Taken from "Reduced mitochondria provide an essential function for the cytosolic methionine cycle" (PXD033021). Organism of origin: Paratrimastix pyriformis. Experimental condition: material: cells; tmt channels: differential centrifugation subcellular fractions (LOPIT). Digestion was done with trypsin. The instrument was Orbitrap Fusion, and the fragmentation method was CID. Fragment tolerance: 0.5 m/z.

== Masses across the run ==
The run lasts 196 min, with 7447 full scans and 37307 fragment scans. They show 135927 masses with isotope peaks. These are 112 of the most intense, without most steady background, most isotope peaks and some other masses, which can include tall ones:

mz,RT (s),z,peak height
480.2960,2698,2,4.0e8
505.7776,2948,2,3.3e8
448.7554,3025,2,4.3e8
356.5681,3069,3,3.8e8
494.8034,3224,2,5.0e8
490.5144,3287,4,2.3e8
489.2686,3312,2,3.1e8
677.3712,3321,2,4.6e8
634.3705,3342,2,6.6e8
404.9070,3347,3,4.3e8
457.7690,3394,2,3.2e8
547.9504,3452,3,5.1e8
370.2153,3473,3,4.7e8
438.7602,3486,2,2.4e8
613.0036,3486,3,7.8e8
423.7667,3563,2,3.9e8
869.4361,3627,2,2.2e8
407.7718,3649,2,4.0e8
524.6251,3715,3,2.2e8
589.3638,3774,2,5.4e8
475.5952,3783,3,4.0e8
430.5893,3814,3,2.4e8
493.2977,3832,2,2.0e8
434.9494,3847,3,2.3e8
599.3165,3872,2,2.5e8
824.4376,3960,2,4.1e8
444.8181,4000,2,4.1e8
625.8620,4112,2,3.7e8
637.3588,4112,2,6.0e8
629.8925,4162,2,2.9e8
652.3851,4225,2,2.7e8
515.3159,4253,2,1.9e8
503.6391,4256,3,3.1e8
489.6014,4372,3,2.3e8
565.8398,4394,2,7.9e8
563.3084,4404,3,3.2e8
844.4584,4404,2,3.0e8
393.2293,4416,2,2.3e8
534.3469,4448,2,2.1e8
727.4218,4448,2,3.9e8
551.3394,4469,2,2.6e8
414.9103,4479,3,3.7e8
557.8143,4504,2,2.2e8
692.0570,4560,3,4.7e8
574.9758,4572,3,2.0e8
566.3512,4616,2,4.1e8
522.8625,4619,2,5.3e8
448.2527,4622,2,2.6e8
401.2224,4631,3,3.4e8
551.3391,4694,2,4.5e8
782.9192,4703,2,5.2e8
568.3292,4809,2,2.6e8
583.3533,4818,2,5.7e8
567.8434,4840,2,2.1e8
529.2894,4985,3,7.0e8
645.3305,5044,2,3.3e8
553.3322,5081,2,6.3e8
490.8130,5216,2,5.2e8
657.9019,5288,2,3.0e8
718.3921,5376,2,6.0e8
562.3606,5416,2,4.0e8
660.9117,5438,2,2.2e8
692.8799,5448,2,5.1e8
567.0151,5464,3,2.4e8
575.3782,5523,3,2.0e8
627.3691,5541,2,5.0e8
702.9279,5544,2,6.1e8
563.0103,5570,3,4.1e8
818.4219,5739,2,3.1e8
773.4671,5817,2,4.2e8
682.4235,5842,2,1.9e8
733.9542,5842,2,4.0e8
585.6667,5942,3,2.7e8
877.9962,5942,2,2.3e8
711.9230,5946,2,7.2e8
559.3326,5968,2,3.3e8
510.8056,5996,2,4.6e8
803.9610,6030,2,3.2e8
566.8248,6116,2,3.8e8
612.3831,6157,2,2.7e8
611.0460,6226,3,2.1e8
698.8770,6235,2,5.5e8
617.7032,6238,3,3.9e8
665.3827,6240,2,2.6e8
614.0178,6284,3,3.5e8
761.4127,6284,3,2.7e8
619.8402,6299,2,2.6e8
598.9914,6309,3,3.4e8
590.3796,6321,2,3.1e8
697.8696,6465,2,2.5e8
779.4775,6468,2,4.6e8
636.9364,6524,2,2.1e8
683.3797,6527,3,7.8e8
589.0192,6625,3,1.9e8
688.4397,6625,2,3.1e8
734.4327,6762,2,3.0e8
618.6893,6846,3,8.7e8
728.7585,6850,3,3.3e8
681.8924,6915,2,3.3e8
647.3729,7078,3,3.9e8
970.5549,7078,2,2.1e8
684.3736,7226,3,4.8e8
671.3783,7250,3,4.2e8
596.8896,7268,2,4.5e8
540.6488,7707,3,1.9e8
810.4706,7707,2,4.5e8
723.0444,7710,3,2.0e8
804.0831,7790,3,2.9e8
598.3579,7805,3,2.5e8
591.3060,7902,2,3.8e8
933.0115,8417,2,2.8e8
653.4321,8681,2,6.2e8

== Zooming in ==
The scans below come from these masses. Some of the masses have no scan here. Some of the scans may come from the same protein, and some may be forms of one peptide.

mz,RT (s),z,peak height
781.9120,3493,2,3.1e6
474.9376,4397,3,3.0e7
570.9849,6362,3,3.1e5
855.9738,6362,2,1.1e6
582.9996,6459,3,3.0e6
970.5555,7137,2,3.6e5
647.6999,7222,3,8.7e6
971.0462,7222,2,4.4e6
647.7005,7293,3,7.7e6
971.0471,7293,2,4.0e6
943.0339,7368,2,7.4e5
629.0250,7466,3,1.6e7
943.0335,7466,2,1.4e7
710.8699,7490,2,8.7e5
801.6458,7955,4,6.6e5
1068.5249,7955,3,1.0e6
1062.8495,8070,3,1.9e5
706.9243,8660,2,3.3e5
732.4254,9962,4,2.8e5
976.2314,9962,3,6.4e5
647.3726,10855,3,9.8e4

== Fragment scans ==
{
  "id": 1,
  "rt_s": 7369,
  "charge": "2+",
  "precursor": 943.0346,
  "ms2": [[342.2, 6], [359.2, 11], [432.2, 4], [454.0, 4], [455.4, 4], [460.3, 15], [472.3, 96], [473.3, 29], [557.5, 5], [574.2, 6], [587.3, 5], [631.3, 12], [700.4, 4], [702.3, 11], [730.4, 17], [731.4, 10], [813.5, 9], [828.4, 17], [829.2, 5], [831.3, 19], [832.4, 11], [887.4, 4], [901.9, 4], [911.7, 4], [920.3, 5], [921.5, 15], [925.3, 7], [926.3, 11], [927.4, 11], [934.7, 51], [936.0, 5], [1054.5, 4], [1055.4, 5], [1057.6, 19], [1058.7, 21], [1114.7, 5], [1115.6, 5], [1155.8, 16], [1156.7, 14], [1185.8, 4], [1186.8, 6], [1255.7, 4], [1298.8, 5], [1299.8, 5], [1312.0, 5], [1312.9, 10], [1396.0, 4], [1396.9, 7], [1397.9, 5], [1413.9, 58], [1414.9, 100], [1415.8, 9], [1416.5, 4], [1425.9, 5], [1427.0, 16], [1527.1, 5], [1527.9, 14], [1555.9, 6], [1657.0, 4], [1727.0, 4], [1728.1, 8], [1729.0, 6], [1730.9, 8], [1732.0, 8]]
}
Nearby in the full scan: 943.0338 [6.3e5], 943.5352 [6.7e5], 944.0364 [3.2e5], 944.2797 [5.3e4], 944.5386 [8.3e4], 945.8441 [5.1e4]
Best candidate: [TMT6plex]-TQ[Deamidated]NGVTIIGAIDLPSR, probability 55% or [TMT6plex]-TQN[Deamidated]GVTIIGAIDLPSR, probability 40%
Protein: NAD(P) transhydrogenase, mitochondrial (PAPYR_8461, B0F474)
Interpreted peaks, assuming the first: 472.3 is y4, 1413.9 is b12, 473.3 is y4 isotope, 831.3 is b6, 1057.6 is b8, 730.4 is b5, 828.4 is y8, 1155.8 is y11, 460.3 is b2, 631.3 is b4, 927.4 is b7-17, 702.3 is a5, 832.4 is b6 isotope, 359.2 is y3, 731.4 is b5 isotope, 813.5 is b6-18, 342.2 is y3-17, 574.2 is b3, 1425.9 is y14, 1527.1 is b13, 1298.8 is b11, 587.3 is y5, 1114.7 is b9, 1054.5 is y10, 1185.8 is b10, 432.2 is a2, 455.4 is y4-17, 700.4 is y6

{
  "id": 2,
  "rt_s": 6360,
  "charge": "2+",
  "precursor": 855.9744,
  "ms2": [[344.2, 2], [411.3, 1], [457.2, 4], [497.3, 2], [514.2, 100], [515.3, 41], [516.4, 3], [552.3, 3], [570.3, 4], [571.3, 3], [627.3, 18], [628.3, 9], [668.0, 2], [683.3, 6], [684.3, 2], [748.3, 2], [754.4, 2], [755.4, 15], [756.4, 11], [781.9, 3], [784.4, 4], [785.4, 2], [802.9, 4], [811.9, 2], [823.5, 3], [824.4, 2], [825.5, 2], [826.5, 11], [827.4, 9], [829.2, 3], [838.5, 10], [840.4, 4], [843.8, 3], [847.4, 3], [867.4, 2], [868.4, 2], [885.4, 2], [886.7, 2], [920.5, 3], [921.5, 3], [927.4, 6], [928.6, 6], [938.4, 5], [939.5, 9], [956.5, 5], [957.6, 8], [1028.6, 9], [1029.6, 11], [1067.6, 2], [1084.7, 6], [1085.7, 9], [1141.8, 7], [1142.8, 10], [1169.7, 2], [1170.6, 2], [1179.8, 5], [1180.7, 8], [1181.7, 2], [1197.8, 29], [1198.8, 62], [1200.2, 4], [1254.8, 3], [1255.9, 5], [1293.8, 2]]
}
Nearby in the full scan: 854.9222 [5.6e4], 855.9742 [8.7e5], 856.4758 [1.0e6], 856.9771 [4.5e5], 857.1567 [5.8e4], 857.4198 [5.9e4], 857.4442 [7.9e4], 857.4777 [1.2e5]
Best candidate: EVDIIITTAQIPNQR, probability 99%
Protein: NAD(P) transhydrogenase, mitochondrial (PAPYR_8461, B0F474)
Interpreted peaks: 514.2 is y4, 515.3 is y4 isotope, 1197.8 is b11, 627.3 is y5, 755.4 is y6, 826.5 is y7, 1028.6 is y9, 628.3 is y5 isotope, 1180.7 is b11-17, 1141.8 is y10, 1084.7 is b10, 928.6 is a9, 927.4 is y8, 683.3 is b6, 938.4 is b9-18, 1179.8 is b11-18, 956.5 is b9, 570.3 is b5, 457.2 is b4, 784.4 is b7, 1254.8 is y11, 552.3 is b5-18, 684.3 is b6 isotope, 1181.7 is b11-17 isotope, 785.4 is b7 isotope, 885.4 is b8

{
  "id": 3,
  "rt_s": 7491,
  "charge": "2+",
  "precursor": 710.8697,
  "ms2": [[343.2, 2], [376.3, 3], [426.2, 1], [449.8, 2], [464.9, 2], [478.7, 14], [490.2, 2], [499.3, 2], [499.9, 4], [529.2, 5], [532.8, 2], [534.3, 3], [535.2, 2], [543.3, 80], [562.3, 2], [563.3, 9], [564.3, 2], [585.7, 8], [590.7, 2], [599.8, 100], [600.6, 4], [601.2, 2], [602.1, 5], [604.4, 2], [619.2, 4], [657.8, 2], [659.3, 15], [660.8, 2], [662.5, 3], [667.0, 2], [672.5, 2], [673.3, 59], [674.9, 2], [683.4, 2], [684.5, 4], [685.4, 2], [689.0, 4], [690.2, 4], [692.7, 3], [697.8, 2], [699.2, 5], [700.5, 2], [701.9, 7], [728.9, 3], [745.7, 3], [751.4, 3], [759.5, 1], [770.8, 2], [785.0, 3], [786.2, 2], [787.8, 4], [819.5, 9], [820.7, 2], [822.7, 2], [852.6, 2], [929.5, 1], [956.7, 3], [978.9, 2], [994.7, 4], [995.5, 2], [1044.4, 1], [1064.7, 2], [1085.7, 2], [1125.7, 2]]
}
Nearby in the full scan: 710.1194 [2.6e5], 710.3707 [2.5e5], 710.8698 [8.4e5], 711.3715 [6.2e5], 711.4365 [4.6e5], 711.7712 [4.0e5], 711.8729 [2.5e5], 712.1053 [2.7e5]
Best candidate: [TMT6plex]-FIEAEHELFG, probability 99%
Protein: NAD(P) transhydrogenase, mitochondrial (PAPYR_8461, B0F474)
Interpreted peaks: 599.8 is b8(2+), 543.3 is b7(2+), 673.3 is b9(2+), 478.7 is b6(2+), 819.5 is b5, 602.1 is y5, 619.2 is b3, 601.2 is b3-18

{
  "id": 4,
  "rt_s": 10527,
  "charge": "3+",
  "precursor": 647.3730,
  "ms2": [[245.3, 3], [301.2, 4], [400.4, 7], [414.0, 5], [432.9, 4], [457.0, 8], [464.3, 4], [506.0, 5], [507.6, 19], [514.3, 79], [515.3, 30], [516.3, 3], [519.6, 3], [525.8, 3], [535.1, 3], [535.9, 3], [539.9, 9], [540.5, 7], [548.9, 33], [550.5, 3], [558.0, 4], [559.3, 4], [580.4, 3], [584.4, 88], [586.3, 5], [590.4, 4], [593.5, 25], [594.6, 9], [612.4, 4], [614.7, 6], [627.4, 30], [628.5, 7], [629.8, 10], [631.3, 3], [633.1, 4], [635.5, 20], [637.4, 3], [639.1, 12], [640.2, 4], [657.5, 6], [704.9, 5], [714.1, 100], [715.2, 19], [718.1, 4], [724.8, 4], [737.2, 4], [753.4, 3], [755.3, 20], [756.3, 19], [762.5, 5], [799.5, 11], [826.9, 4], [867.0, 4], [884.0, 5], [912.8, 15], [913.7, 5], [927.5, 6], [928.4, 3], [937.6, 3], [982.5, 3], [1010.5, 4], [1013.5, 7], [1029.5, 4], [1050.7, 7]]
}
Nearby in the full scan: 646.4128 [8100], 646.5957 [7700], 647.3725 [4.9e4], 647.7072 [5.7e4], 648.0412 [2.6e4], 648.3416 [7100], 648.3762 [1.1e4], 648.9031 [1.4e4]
Relative to scan 2, the neutral mass is about 229.16 Da heavier. Recurring here: that scan's y4, y5, y6 and y8. Moved by the same mass: scan 2's b5 to 799.5, b6 to 912.8.
Best candidate: [TMT6plex]-EVDIIITTAQIPNQR, probability 99%
Protein: NAD(P) transhydrogenase, mitochondrial (PAPYR_8461, B0F474)
Interpreted peaks: 714.1 is b11(2+), 584.4 is b9-18(2+), 514.3 is y4, 548.9 is b8-18(2+), 627.4 is y5, 515.3 is y4 isotope, 593.5 is b9(2+), 755.3 is y6, 507.6 is b7(2+), 912.8 is b6, 799.5 is b5, 457.0 is b6(2+), 628.5 is y5 isotope, 927.5 is y8, 913.7 is b6 isotope, 464.3 is y8(2+), 928.4 is y8 isotope

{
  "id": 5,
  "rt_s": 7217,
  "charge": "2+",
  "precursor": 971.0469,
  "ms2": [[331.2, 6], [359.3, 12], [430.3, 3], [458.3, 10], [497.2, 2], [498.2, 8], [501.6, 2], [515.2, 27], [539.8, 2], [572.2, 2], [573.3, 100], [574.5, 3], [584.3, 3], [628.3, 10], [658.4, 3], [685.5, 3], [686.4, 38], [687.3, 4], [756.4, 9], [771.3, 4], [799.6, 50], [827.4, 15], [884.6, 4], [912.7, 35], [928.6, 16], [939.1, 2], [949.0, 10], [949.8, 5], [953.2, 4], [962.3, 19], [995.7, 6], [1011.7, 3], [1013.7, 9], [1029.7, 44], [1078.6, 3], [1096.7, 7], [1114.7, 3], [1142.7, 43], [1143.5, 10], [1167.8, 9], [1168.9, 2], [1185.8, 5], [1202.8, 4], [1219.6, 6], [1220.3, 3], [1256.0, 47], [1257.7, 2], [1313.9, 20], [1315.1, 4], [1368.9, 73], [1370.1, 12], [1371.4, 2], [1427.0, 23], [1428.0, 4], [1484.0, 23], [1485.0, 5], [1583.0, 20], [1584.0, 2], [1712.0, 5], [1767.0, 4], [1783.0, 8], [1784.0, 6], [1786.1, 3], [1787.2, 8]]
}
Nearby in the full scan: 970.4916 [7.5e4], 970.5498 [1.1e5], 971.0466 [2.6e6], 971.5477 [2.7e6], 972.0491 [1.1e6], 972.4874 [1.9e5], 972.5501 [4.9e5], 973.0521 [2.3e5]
Best candidate: [TMT6plex]-EVDIIITTAQIPNQ[Deamidated]R, probability 85% or [TMT6plex]-EVDIIITTAQIPN[Deamidated]QR, probability 10%
Protein: NAD(P) transhydrogenase, mitochondrial (PAPYR_8461, B0F474)
Interpreted peaks, assuming the first: 573.3 is b3, 1368.9 is y12, 799.6 is b5, 1256.0 is y11, 1029.7 is y9, 1142.7 is y10, 686.4 is b4, 912.7 is b6, 515.2 is y4, 1427.0 is b11, 1484.0 is y13, 1583.0 is y14, 1313.9 is b10, 962.3 is prec-18(2+), 928.6 is y8, 827.4 is y7, 359.3 is b1, 1370.1 is y12 isotope, 1143.5 is y10 isotope, 458.3 is b2, 628.3 is y5, 1013.7 is b7, 756.4 is y6, 1167.8 is b9-18, 498.2 is y4-17, 1096.7 is b8-18, 331.2 is a1, 995.7 is b7-18, 1185.8 is b9, 1485.0 is y13 isotope, 687.3 is b4 isotope, 1767.0 is b14, 1428.0 is b11 isotope, 884.6 is a6, 1315.1 is b10 isotope, 430.3 is a2, 574.5 is b3 isotope, 658.4 is a4, 1114.7 is b8, 1011.7 is y9-18, 1168.9 is b9-18 isotope, 497.2 is y4-18, 1584.0 is y14 isotope

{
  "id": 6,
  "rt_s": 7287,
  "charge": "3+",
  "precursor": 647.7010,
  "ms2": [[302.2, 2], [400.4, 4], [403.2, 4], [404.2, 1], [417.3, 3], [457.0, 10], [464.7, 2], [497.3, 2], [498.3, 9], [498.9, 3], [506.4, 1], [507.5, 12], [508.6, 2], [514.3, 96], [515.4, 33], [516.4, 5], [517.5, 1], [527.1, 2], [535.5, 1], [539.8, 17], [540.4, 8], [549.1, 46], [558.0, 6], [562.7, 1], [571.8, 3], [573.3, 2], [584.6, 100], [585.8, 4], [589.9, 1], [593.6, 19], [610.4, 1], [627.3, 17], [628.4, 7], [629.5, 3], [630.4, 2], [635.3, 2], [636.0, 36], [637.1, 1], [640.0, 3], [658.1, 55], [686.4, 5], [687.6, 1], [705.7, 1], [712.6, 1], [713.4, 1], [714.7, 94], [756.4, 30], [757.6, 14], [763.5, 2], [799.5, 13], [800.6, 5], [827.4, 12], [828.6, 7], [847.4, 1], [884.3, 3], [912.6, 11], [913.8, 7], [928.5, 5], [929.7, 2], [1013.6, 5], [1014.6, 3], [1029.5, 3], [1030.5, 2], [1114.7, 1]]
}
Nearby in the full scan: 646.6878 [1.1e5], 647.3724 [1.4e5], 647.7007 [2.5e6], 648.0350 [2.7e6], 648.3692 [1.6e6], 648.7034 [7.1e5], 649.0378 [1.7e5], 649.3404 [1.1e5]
Same neutral mass as scan 5, in a different charge state. A modification may sit on another residue here, which would move the fragments between the two sites. Shared peaks include scan 5's b5, b6, b7, b8, y6, y7, y8 and y9.
Best candidate: [TMT6plex]-EVDIIITTAQ[Deamidated]IPNQR, probability 99%
Protein: NAD(P) transhydrogenase, mitochondrial (PAPYR_8461, B0F474)
Interpreted peaks: 584.6 is b9-18(2+), 514.3 is y4, 714.7 is b11(2+), 658.1 is b10(2+), 549.1 is b8-18(2+), 756.4 is y6, 593.6 is b9(2+), 627.3 is y5, 799.5 is b5, 507.5 is b7(2+), 827.4 is y7, 912.6 is b6, 457.0 is b6(2+), 498.3 is b7-18(2+), 558.0 is b8(2+), 686.4 is b4, 800.6 is b5 isotope, 1013.6 is b7, 928.5 is y8, 1029.5 is y9, 571.8 is y10(2+), 417.3 is y3, 1014.6 is b7 isotope, 1030.5 is y9 isotope, 464.7 is y8(2+), 573.3 is b3, 497.3 is y4-17, 929.7 is y8 isotope, 1114.7 is b8

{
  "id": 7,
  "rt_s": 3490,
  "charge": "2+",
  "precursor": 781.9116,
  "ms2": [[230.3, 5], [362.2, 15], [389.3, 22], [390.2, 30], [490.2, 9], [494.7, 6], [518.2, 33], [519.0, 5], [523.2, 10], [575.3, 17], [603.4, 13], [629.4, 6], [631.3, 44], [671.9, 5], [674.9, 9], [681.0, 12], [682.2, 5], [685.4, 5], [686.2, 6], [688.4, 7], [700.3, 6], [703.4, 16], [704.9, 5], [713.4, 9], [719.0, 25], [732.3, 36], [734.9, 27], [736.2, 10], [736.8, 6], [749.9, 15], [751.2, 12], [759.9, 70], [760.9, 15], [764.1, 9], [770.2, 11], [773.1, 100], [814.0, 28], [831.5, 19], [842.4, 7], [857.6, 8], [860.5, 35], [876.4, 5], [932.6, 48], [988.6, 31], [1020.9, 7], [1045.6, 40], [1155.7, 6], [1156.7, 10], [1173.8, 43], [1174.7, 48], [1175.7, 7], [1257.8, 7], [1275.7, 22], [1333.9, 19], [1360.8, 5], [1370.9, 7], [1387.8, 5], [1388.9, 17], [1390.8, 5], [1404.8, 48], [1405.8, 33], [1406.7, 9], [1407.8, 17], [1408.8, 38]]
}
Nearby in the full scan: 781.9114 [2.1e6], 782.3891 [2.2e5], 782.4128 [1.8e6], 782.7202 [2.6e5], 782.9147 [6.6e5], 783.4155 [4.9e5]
Best candidate: [TMT6plex]-C[Carbamidomethyl]QLTQQGETIR, probability 99%
Protein: NAD(P) transhydrogenase, mitochondrial (PAPYR_8461, B0F474)
Interpreted peaks: 773.1 is prec-18(2+), 932.6 is y8, 1174.7 is b8, 631.3 is b3, 1173.8 is y10, 1045.6 is y9, 732.3 is b4, 860.5 is b5, 518.2 is b2 or y4, 988.6 is b6, 390.2 is b1, 389.3 is y3, 1275.7 is b9, 831.5 is y7, 575.3 is y5, 1388.9 is b10, 703.4 is y6, 362.2 is a1, 603.4 is a3, 1156.7 is b8-18 or y10-17, 523.2 is y9(2+), 490.2 is a2, 842.4 is b5-18, 1370.9 is b10-18, 1257.8 is b9-18, 1175.7 is b8 isotope, 1155.7 is y10-18, 685.4 is y6-18, 1360.8 is a10

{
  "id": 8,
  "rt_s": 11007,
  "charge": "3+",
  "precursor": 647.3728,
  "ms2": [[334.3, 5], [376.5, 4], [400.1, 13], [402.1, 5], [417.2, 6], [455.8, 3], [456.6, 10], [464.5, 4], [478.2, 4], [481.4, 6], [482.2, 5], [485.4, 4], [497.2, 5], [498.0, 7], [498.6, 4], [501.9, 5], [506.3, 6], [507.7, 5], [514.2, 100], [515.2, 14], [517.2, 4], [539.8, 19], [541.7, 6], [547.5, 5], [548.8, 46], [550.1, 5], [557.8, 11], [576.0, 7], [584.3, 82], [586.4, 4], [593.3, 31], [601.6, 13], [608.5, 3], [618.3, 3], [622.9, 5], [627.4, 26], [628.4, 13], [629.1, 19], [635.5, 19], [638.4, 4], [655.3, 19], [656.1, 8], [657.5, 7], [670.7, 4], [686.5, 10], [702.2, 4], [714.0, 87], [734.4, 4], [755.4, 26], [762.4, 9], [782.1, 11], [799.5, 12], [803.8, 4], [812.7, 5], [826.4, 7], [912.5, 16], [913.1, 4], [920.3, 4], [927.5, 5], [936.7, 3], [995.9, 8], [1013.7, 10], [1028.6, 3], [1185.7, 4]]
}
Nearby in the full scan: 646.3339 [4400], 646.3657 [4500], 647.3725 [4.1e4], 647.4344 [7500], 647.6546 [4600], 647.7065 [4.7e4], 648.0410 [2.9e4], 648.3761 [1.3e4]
Same precursor as scan 4, but 8 min later. Recurring here: that scan's b6, b9(2+), b11(2+), y4, y5, y6, y8 and y8(2+).
Best candidate: [TMT6plex]-EVDIIITTAQIPNQR, probability 99%
Protein: NAD(P) transhydrogenase, mitochondrial (PAPYR_8461, B0F474)
Interpreted peaks: 514.2 is y4, 714.0 is b11(2+), 584.3 is b9-18(2+), 548.8 is b8-18(2+), 593.3 is b9(2+), 627.4 is y5, 755.4 is y6, 912.5 is b6, 515.2 is y4 isotope, 400.1 is y3-17 or b5(2+), 628.4 is y5 isotope, 799.5 is b5, 557.8 is b8(2+), 686.5 is b4, 1013.7 is b7, 762.4 is b12(2+), 826.4 is y7, 657.5 is b10(2+), 417.2 is y3, 497.2 is y4-17, 927.5 is y8, 1185.7 is b9, 464.5 is y8(2+), 1028.6 is y9

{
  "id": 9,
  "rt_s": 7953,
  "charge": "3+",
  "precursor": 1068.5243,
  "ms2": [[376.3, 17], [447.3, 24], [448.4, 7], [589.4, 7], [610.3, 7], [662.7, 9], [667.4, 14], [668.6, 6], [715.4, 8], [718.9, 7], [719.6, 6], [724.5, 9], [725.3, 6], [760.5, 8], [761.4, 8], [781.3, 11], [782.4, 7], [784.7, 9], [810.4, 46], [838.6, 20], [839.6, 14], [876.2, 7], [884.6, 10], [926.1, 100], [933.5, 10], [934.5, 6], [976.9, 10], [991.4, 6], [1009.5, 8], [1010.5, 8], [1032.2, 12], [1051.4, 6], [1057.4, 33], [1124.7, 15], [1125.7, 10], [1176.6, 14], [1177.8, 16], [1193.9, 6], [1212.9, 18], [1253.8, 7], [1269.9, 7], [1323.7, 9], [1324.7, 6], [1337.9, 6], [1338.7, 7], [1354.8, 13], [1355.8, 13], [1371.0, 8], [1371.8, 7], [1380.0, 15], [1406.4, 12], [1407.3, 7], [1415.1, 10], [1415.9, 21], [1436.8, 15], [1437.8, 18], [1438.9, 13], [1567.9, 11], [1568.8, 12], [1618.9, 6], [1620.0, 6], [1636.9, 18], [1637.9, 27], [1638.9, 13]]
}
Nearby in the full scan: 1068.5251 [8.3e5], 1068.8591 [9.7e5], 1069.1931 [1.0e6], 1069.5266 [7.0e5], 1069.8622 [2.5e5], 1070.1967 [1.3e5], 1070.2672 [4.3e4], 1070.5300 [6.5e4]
Best candidate: [TMT6plex]-DQIESMGGEFLTVNVTEDGNGGGGYAK[TMT6plex], probability 99%
Protein: NAD(P) transhydrogenase, mitochondrial (PAPYR_8461, B0F474)
Interpreted peaks: 810.4 is b13-18(2+), 447.3 is y2, 838.6 is y7, 1636.9 is b13, 376.3 is y1, 1124.7 is y10, 1436.8 is b11, 667.4 is y4, 1176.6 is b9, 839.6 is y7 isotope, 1354.8 is y12, 1355.8 is y12 isotope, 1568.8 is y14 isotope, 1567.9 is y14, 933.5 is b6, 1415.1 is b26(2+), 884.6 is y16(2+), 1125.7 is y10 isotope, 724.5 is y5, 784.7 is y14(2+), 1323.7 is b10, 1009.5 is y9, 715.4 is b4, 448.4 is y2 isotope, 1253.8 is y11, 1324.7 is b10 isotope, 1620.0 is b13-18 isotope, 1618.9 is b13-18, 668.6 is y4 isotope

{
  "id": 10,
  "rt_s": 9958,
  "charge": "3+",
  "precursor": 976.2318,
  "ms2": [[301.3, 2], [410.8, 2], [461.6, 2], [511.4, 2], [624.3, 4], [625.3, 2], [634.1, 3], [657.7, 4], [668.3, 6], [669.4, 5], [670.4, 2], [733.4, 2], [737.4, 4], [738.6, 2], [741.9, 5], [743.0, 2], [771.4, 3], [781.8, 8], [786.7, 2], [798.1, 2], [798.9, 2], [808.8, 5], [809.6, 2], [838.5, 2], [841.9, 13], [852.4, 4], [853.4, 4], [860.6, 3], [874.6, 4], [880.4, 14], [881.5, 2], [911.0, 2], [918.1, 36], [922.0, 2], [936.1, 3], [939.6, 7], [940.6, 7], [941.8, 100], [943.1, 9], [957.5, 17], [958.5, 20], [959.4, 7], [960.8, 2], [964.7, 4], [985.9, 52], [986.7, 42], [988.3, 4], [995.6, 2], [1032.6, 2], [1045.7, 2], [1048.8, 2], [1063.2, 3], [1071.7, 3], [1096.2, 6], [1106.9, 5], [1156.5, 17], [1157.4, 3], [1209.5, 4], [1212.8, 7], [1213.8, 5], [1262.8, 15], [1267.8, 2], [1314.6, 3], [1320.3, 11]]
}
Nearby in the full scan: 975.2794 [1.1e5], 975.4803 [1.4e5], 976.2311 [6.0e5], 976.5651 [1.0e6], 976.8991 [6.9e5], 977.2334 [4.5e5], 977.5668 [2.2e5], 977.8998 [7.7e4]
Best candidate: [TMT6plex]-APILITTPMVQSMK[TMT6plex]PGSVIVDLAS, probability 90%
Protein: NAD(P) transhydrogenase, mitochondrial (PAPYR_8461, B0F474)
Interpreted peaks: 985.9 is b14(2+), 957.5 is y10, 880.4 is y15(2+), 737.4 is b5, 624.3 is b4, 1314.6 is y11, 860.6 is y9, 511.4 is b3, 838.5 is b6, 301.3 is b1, 738.6 is b5 isotope

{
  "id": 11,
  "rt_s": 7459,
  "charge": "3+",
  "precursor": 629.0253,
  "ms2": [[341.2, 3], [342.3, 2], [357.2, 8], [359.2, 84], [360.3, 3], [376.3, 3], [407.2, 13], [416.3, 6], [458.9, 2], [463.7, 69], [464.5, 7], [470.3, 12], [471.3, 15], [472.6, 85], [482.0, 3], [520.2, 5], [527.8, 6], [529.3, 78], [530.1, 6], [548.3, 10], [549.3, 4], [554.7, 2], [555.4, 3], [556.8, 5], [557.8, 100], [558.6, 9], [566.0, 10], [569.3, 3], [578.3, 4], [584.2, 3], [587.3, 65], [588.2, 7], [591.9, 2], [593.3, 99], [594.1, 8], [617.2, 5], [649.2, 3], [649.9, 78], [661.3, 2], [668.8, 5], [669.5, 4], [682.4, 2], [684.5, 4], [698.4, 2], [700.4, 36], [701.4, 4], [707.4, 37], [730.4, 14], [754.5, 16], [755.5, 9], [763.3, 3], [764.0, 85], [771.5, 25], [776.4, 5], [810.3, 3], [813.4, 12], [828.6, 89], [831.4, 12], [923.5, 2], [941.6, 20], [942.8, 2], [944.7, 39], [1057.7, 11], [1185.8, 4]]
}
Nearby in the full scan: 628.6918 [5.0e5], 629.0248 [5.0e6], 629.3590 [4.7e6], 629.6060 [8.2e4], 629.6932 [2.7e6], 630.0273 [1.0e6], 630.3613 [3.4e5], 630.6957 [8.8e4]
Best candidate: [TMT6plex]-TQN[Deamidated]GVTIIGAIDLPSR, probability 85% or [TMT6plex]-TQ[Deamidated]NGVTIIGAIDLPSR, probability 10%
Protein: NAD(P) transhydrogenase, mitochondrial (PAPYR_8461, B0F474)
Interpreted peaks, assuming the first: 557.8 is b9(2+), 593.3 is b10(2+), 828.6 is y8, 764.0 is b13(2+), 359.2 is y3, 649.9 is b11(2+), 529.3 is b8(2+), 587.3 is y5, 944.7 is b7, 707.4 is b12(2+), 700.4 is y6, 771.5 is y7, 941.6 is y9, 754.5 is y7-17, 471.3 is y9(2+), 730.4 is b5, 813.4 is b6-18, 831.4 is b6, 1057.7 is b8, 755.5 is y7-17 isotope, 588.2 is y5 isotope, 527.8 is y10(2+), 701.4 is y6 isotope, 1185.8 is b10, 360.3 is y3 isotope, 341.2 is y3-18, 682.4 is y6-18, 942.8 is y9 isotope, 698.4 is b12-18(2+)

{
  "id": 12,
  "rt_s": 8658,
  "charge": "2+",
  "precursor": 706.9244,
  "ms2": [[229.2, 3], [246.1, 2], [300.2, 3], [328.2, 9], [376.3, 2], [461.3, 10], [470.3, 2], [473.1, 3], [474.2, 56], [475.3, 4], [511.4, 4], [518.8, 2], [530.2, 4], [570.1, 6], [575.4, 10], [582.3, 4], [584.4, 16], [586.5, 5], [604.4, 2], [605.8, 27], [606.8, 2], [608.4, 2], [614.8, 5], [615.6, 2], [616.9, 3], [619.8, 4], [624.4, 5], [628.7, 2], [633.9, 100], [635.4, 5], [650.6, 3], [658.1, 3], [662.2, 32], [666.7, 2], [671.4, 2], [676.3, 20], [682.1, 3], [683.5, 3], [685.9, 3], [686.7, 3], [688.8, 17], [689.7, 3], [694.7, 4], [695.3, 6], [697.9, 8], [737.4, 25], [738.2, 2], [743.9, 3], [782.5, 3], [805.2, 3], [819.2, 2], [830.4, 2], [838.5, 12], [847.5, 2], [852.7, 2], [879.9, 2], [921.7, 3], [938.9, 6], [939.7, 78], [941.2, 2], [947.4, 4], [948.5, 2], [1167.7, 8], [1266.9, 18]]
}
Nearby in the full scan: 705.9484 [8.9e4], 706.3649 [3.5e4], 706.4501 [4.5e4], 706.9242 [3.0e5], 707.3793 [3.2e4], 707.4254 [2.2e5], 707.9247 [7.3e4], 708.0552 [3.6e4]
Relative to scan 10, the neutral mass is about 1513.84 Da lighter. Shared peaks include that scan's b3, b4, b5 and b6.
Best candidate: [TMT6plex]-APILITTPMVQ, probability 99%
Protein: NAD(P) transhydrogenase, mitochondrial (PAPYR_8461, B0F474)
Interpreted peaks: 939.7 is b7, 474.2 is y4, 737.4 is b5, 676.3 is y6, 1266.9 is b10, 838.5 is b6, 575.4 is y5, 1167.7 is b9, 624.4 is b4, 511.4 is b3, 475.3 is y4 isotope, 229.2 is y2-17, 921.7 is b7-18, 246.1 is y2, 738.2 is b5 isotope

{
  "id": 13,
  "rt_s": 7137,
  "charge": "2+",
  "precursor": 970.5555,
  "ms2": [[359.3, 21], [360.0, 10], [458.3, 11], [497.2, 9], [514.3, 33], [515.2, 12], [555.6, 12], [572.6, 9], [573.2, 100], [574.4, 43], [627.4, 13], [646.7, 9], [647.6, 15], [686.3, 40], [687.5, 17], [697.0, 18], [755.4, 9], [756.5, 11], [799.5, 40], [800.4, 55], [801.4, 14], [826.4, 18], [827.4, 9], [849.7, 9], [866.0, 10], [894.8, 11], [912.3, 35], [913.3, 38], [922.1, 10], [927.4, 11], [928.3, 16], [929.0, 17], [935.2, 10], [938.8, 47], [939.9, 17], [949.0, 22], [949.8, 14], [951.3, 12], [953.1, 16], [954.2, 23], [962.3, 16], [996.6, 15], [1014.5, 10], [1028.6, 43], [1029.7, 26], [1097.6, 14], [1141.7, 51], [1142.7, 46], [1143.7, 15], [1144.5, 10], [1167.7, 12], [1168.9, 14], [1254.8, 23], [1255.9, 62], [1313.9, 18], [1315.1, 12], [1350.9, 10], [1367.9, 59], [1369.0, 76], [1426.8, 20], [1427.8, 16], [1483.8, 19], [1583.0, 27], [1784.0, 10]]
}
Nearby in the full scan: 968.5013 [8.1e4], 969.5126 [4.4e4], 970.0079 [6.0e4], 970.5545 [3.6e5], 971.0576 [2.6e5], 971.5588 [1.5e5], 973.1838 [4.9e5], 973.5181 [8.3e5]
Same neutral mass as scan 8, in a different charge state, but 65 min earlier. Shared peaks include that scan's b5, b6, y4, y5, y6, y7, y8 and y9.
Best candidate: [TMT6plex]-EVDIIITTAQIPNQR, probability 99%
Protein: NAD(P) transhydrogenase, mitochondrial (PAPYR_8461, B0F474)
Interpreted peaks: 573.2 is b3, 1367.9 is y12, 1141.7 is y10, 1142.7 is y10 isotope, 1028.6 is y9, 574.4 is b3 isotope, 686.3 is b4, 799.5 is b5, 912.3 is b6, 514.3 is y4, 1029.7 is y9 isotope, 1254.8 is y11, 359.3 is b1, 1426.8 is b11, 826.4 is y7, 1313.9 is b10, 687.5 is b4 isotope, 1427.8 is b11 isotope, 627.4 is y5, 1167.7 is b9-18, 515.2 is y4 isotope, 927.4 is y8, 458.3 is b2, 497.2 is y4-17, 827.4 is y7 isotope, 755.4 is y6

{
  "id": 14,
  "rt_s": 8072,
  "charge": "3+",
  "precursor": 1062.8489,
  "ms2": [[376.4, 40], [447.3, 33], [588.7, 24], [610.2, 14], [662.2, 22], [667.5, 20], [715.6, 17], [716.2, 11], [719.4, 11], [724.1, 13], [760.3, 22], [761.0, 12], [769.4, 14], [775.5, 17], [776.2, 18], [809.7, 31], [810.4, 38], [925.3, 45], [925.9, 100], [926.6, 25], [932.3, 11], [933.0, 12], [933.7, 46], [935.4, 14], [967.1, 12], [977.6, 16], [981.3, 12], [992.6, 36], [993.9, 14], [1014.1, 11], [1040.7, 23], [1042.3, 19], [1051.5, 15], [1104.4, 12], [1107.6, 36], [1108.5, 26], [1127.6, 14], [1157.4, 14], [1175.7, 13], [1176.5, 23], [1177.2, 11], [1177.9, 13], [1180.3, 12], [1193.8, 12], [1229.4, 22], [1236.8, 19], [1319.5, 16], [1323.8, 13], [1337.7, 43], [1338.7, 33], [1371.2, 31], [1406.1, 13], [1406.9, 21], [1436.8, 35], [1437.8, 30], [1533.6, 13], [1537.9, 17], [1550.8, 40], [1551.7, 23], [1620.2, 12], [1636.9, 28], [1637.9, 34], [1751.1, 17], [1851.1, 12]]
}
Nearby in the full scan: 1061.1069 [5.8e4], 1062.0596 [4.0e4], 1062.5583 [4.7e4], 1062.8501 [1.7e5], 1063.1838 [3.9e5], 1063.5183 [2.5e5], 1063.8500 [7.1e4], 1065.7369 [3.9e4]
Compared with scan 9, the neutral mass is about 17.03 Da lighter. The peaks in common include scan 9's b4, b6, b9, b10, b13, y1, y2 and y4. Moved by the same mass, divided by the ion's charge: scan 9's y9 to 992.6, y10 to 1107.6, y12 to 1337.7, y14 to 1550.8, y14(2+) to 776.2.
Best candidate: [TMT6plex]-DQIESMGGEFLTVNVTEDGN[Ammonia-loss]GGGGYAK[TMT6plex], probability 70%
Protein: NAD(P) transhydrogenase, mitochondrial (PAPYR_8461, B0F474), if the peptide is right
Interpreted peaks: 925.9 is b15(2+), 933.7 is b6, 1337.7 is y12, 1550.8 is y14, 376.4 is y1, 992.6 is y9, 1107.6 is y10, 1436.8 is y13 or b11, 1637.9 is b13 isotope, 447.3 is y2, 1338.7 is y12 isotope, 1636.9 is b13, 1108.5 is y10 isotope, 1551.7 is y14 isotope, 1040.7 is b17(2+), 1176.5 is b9, 667.5 is y4, 1236.8 is y23(2+), 776.2 is y14(2+), 1751.1 is b14 or y16, 1537.9 is b12, 715.6 is b4, 1127.6 is y21(2+), 1406.1 is b26(2+), 1323.8 is b10, 967.1 is b16-18(2+)

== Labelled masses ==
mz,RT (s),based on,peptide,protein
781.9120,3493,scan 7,[TMT6plex]-C[Carbamidomethyl]QLTQQGETIR,"NAD(P) transhydrogenase, mitochondrial (B0F474)"
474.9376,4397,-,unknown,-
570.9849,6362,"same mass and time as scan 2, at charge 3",EVDIIITTAQIPNQR,"NAD(P) transhydrogenase, mitochondrial (B0F474)"
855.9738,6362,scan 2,EVDIIITTAQIPNQR,"NAD(P) transhydrogenase, mitochondrial (B0F474)"
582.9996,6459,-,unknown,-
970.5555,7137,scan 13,[TMT6plex]-EVDIIITTAQIPNQR,"NAD(P) transhydrogenase, mitochondrial (B0F474)"
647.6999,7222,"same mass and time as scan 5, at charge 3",[TMT6plex]-EVDIIITTAQIPNQ[Deamidated]R (site uncertain),"NAD(P) transhydrogenase, mitochondrial (B0F474)"
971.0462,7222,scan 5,[TMT6plex]-EVDIIITTAQIPNQ[Deamidated]R (site uncertain),"NAD(P) transhydrogenase, mitochondrial (B0F474)"
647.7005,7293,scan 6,[TMT6plex]-EVDIIITTAQ[Deamidated]IPNQR,"NAD(P) transhydrogenase, mitochondrial (B0F474)"
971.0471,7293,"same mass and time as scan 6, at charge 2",[TMT6plex]-EVDIIITTAQ[Deamidated]IPNQR,"NAD(P) transhydrogenase, mitochondrial (B0F474)"
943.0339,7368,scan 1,[TMT6plex]-TQ[Deamidated]NGVTIIGAIDLPSR (site uncertain),"NAD(P) transhydrogenase, mitochondrial (B0F474)"
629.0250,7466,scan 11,[TMT6plex]-TQN[Deamidated]GVTIIGAIDLPSR (site uncertain),"NAD(P) transhydrogenase, mitochondrial (B0F474)"
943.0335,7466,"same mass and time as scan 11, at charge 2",[TMT6plex]-TQN[Deamidated]GVTIIGAIDLPSR (site uncertain),"NAD(P) transhydrogenase, mitochondrial (B0F474)"
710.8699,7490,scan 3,[TMT6plex]-FIEAEHELFG,"NAD(P) transhydrogenase, mitochondrial (B0F474)"
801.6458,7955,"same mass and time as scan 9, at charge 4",[TMT6plex]-DQIESMGGEFLTVNVTEDGNGGGGYAK[TMT6plex],"NAD(P) transhydrogenase, mitochondrial (B0F474)"
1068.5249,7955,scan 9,[TMT6plex]-DQIESMGGEFLTVNVTEDGNGGGGYAK[TMT6plex],"NAD(P) transhydrogenase, mitochondrial (B0F474)"
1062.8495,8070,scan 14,[TMT6plex]-DQIESMGGEFLTVNVTEDGN[Ammonia-loss]GGGGYAK[TMT6plex] (uncertain),"NAD(P) transhydrogenase, mitochondrial (B0F474), if the peptide is right"
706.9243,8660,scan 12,[TMT6plex]-APILITTPMVQ,"NAD(P) transhydrogenase, mitochondrial (B0F474)"
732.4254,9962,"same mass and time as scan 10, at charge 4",[TMT6plex]-APILITTPMVQSMK[TMT6plex]PGSVIVDLAS,"NAD(P) transhydrogenase, mitochondrial (B0F474)"
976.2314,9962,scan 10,[TMT6plex]-APILITTPMVQSMK[TMT6plex]PGSVIVDLAS,"NAD(P) transhydrogenase, mitochondrial (B0F474)"
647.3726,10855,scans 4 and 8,[TMT6plex]-EVDIIITTAQIPNQR,"NAD(P) transhydrogenase, mitochondrial (B0F474)"

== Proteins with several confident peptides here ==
- Scans 1, 2, 3, 4, 5, 6, 7, 8, 9, 10, 11, 12 and 13: 7 peptides of NAD(P) transhydrogenase, mitochondrial (PAPYR_8461, B0F474). These scans cover residues 743-769, 775-784, 789-827 and 833-859 of its 1151 residues. Scan 14 may belong here too.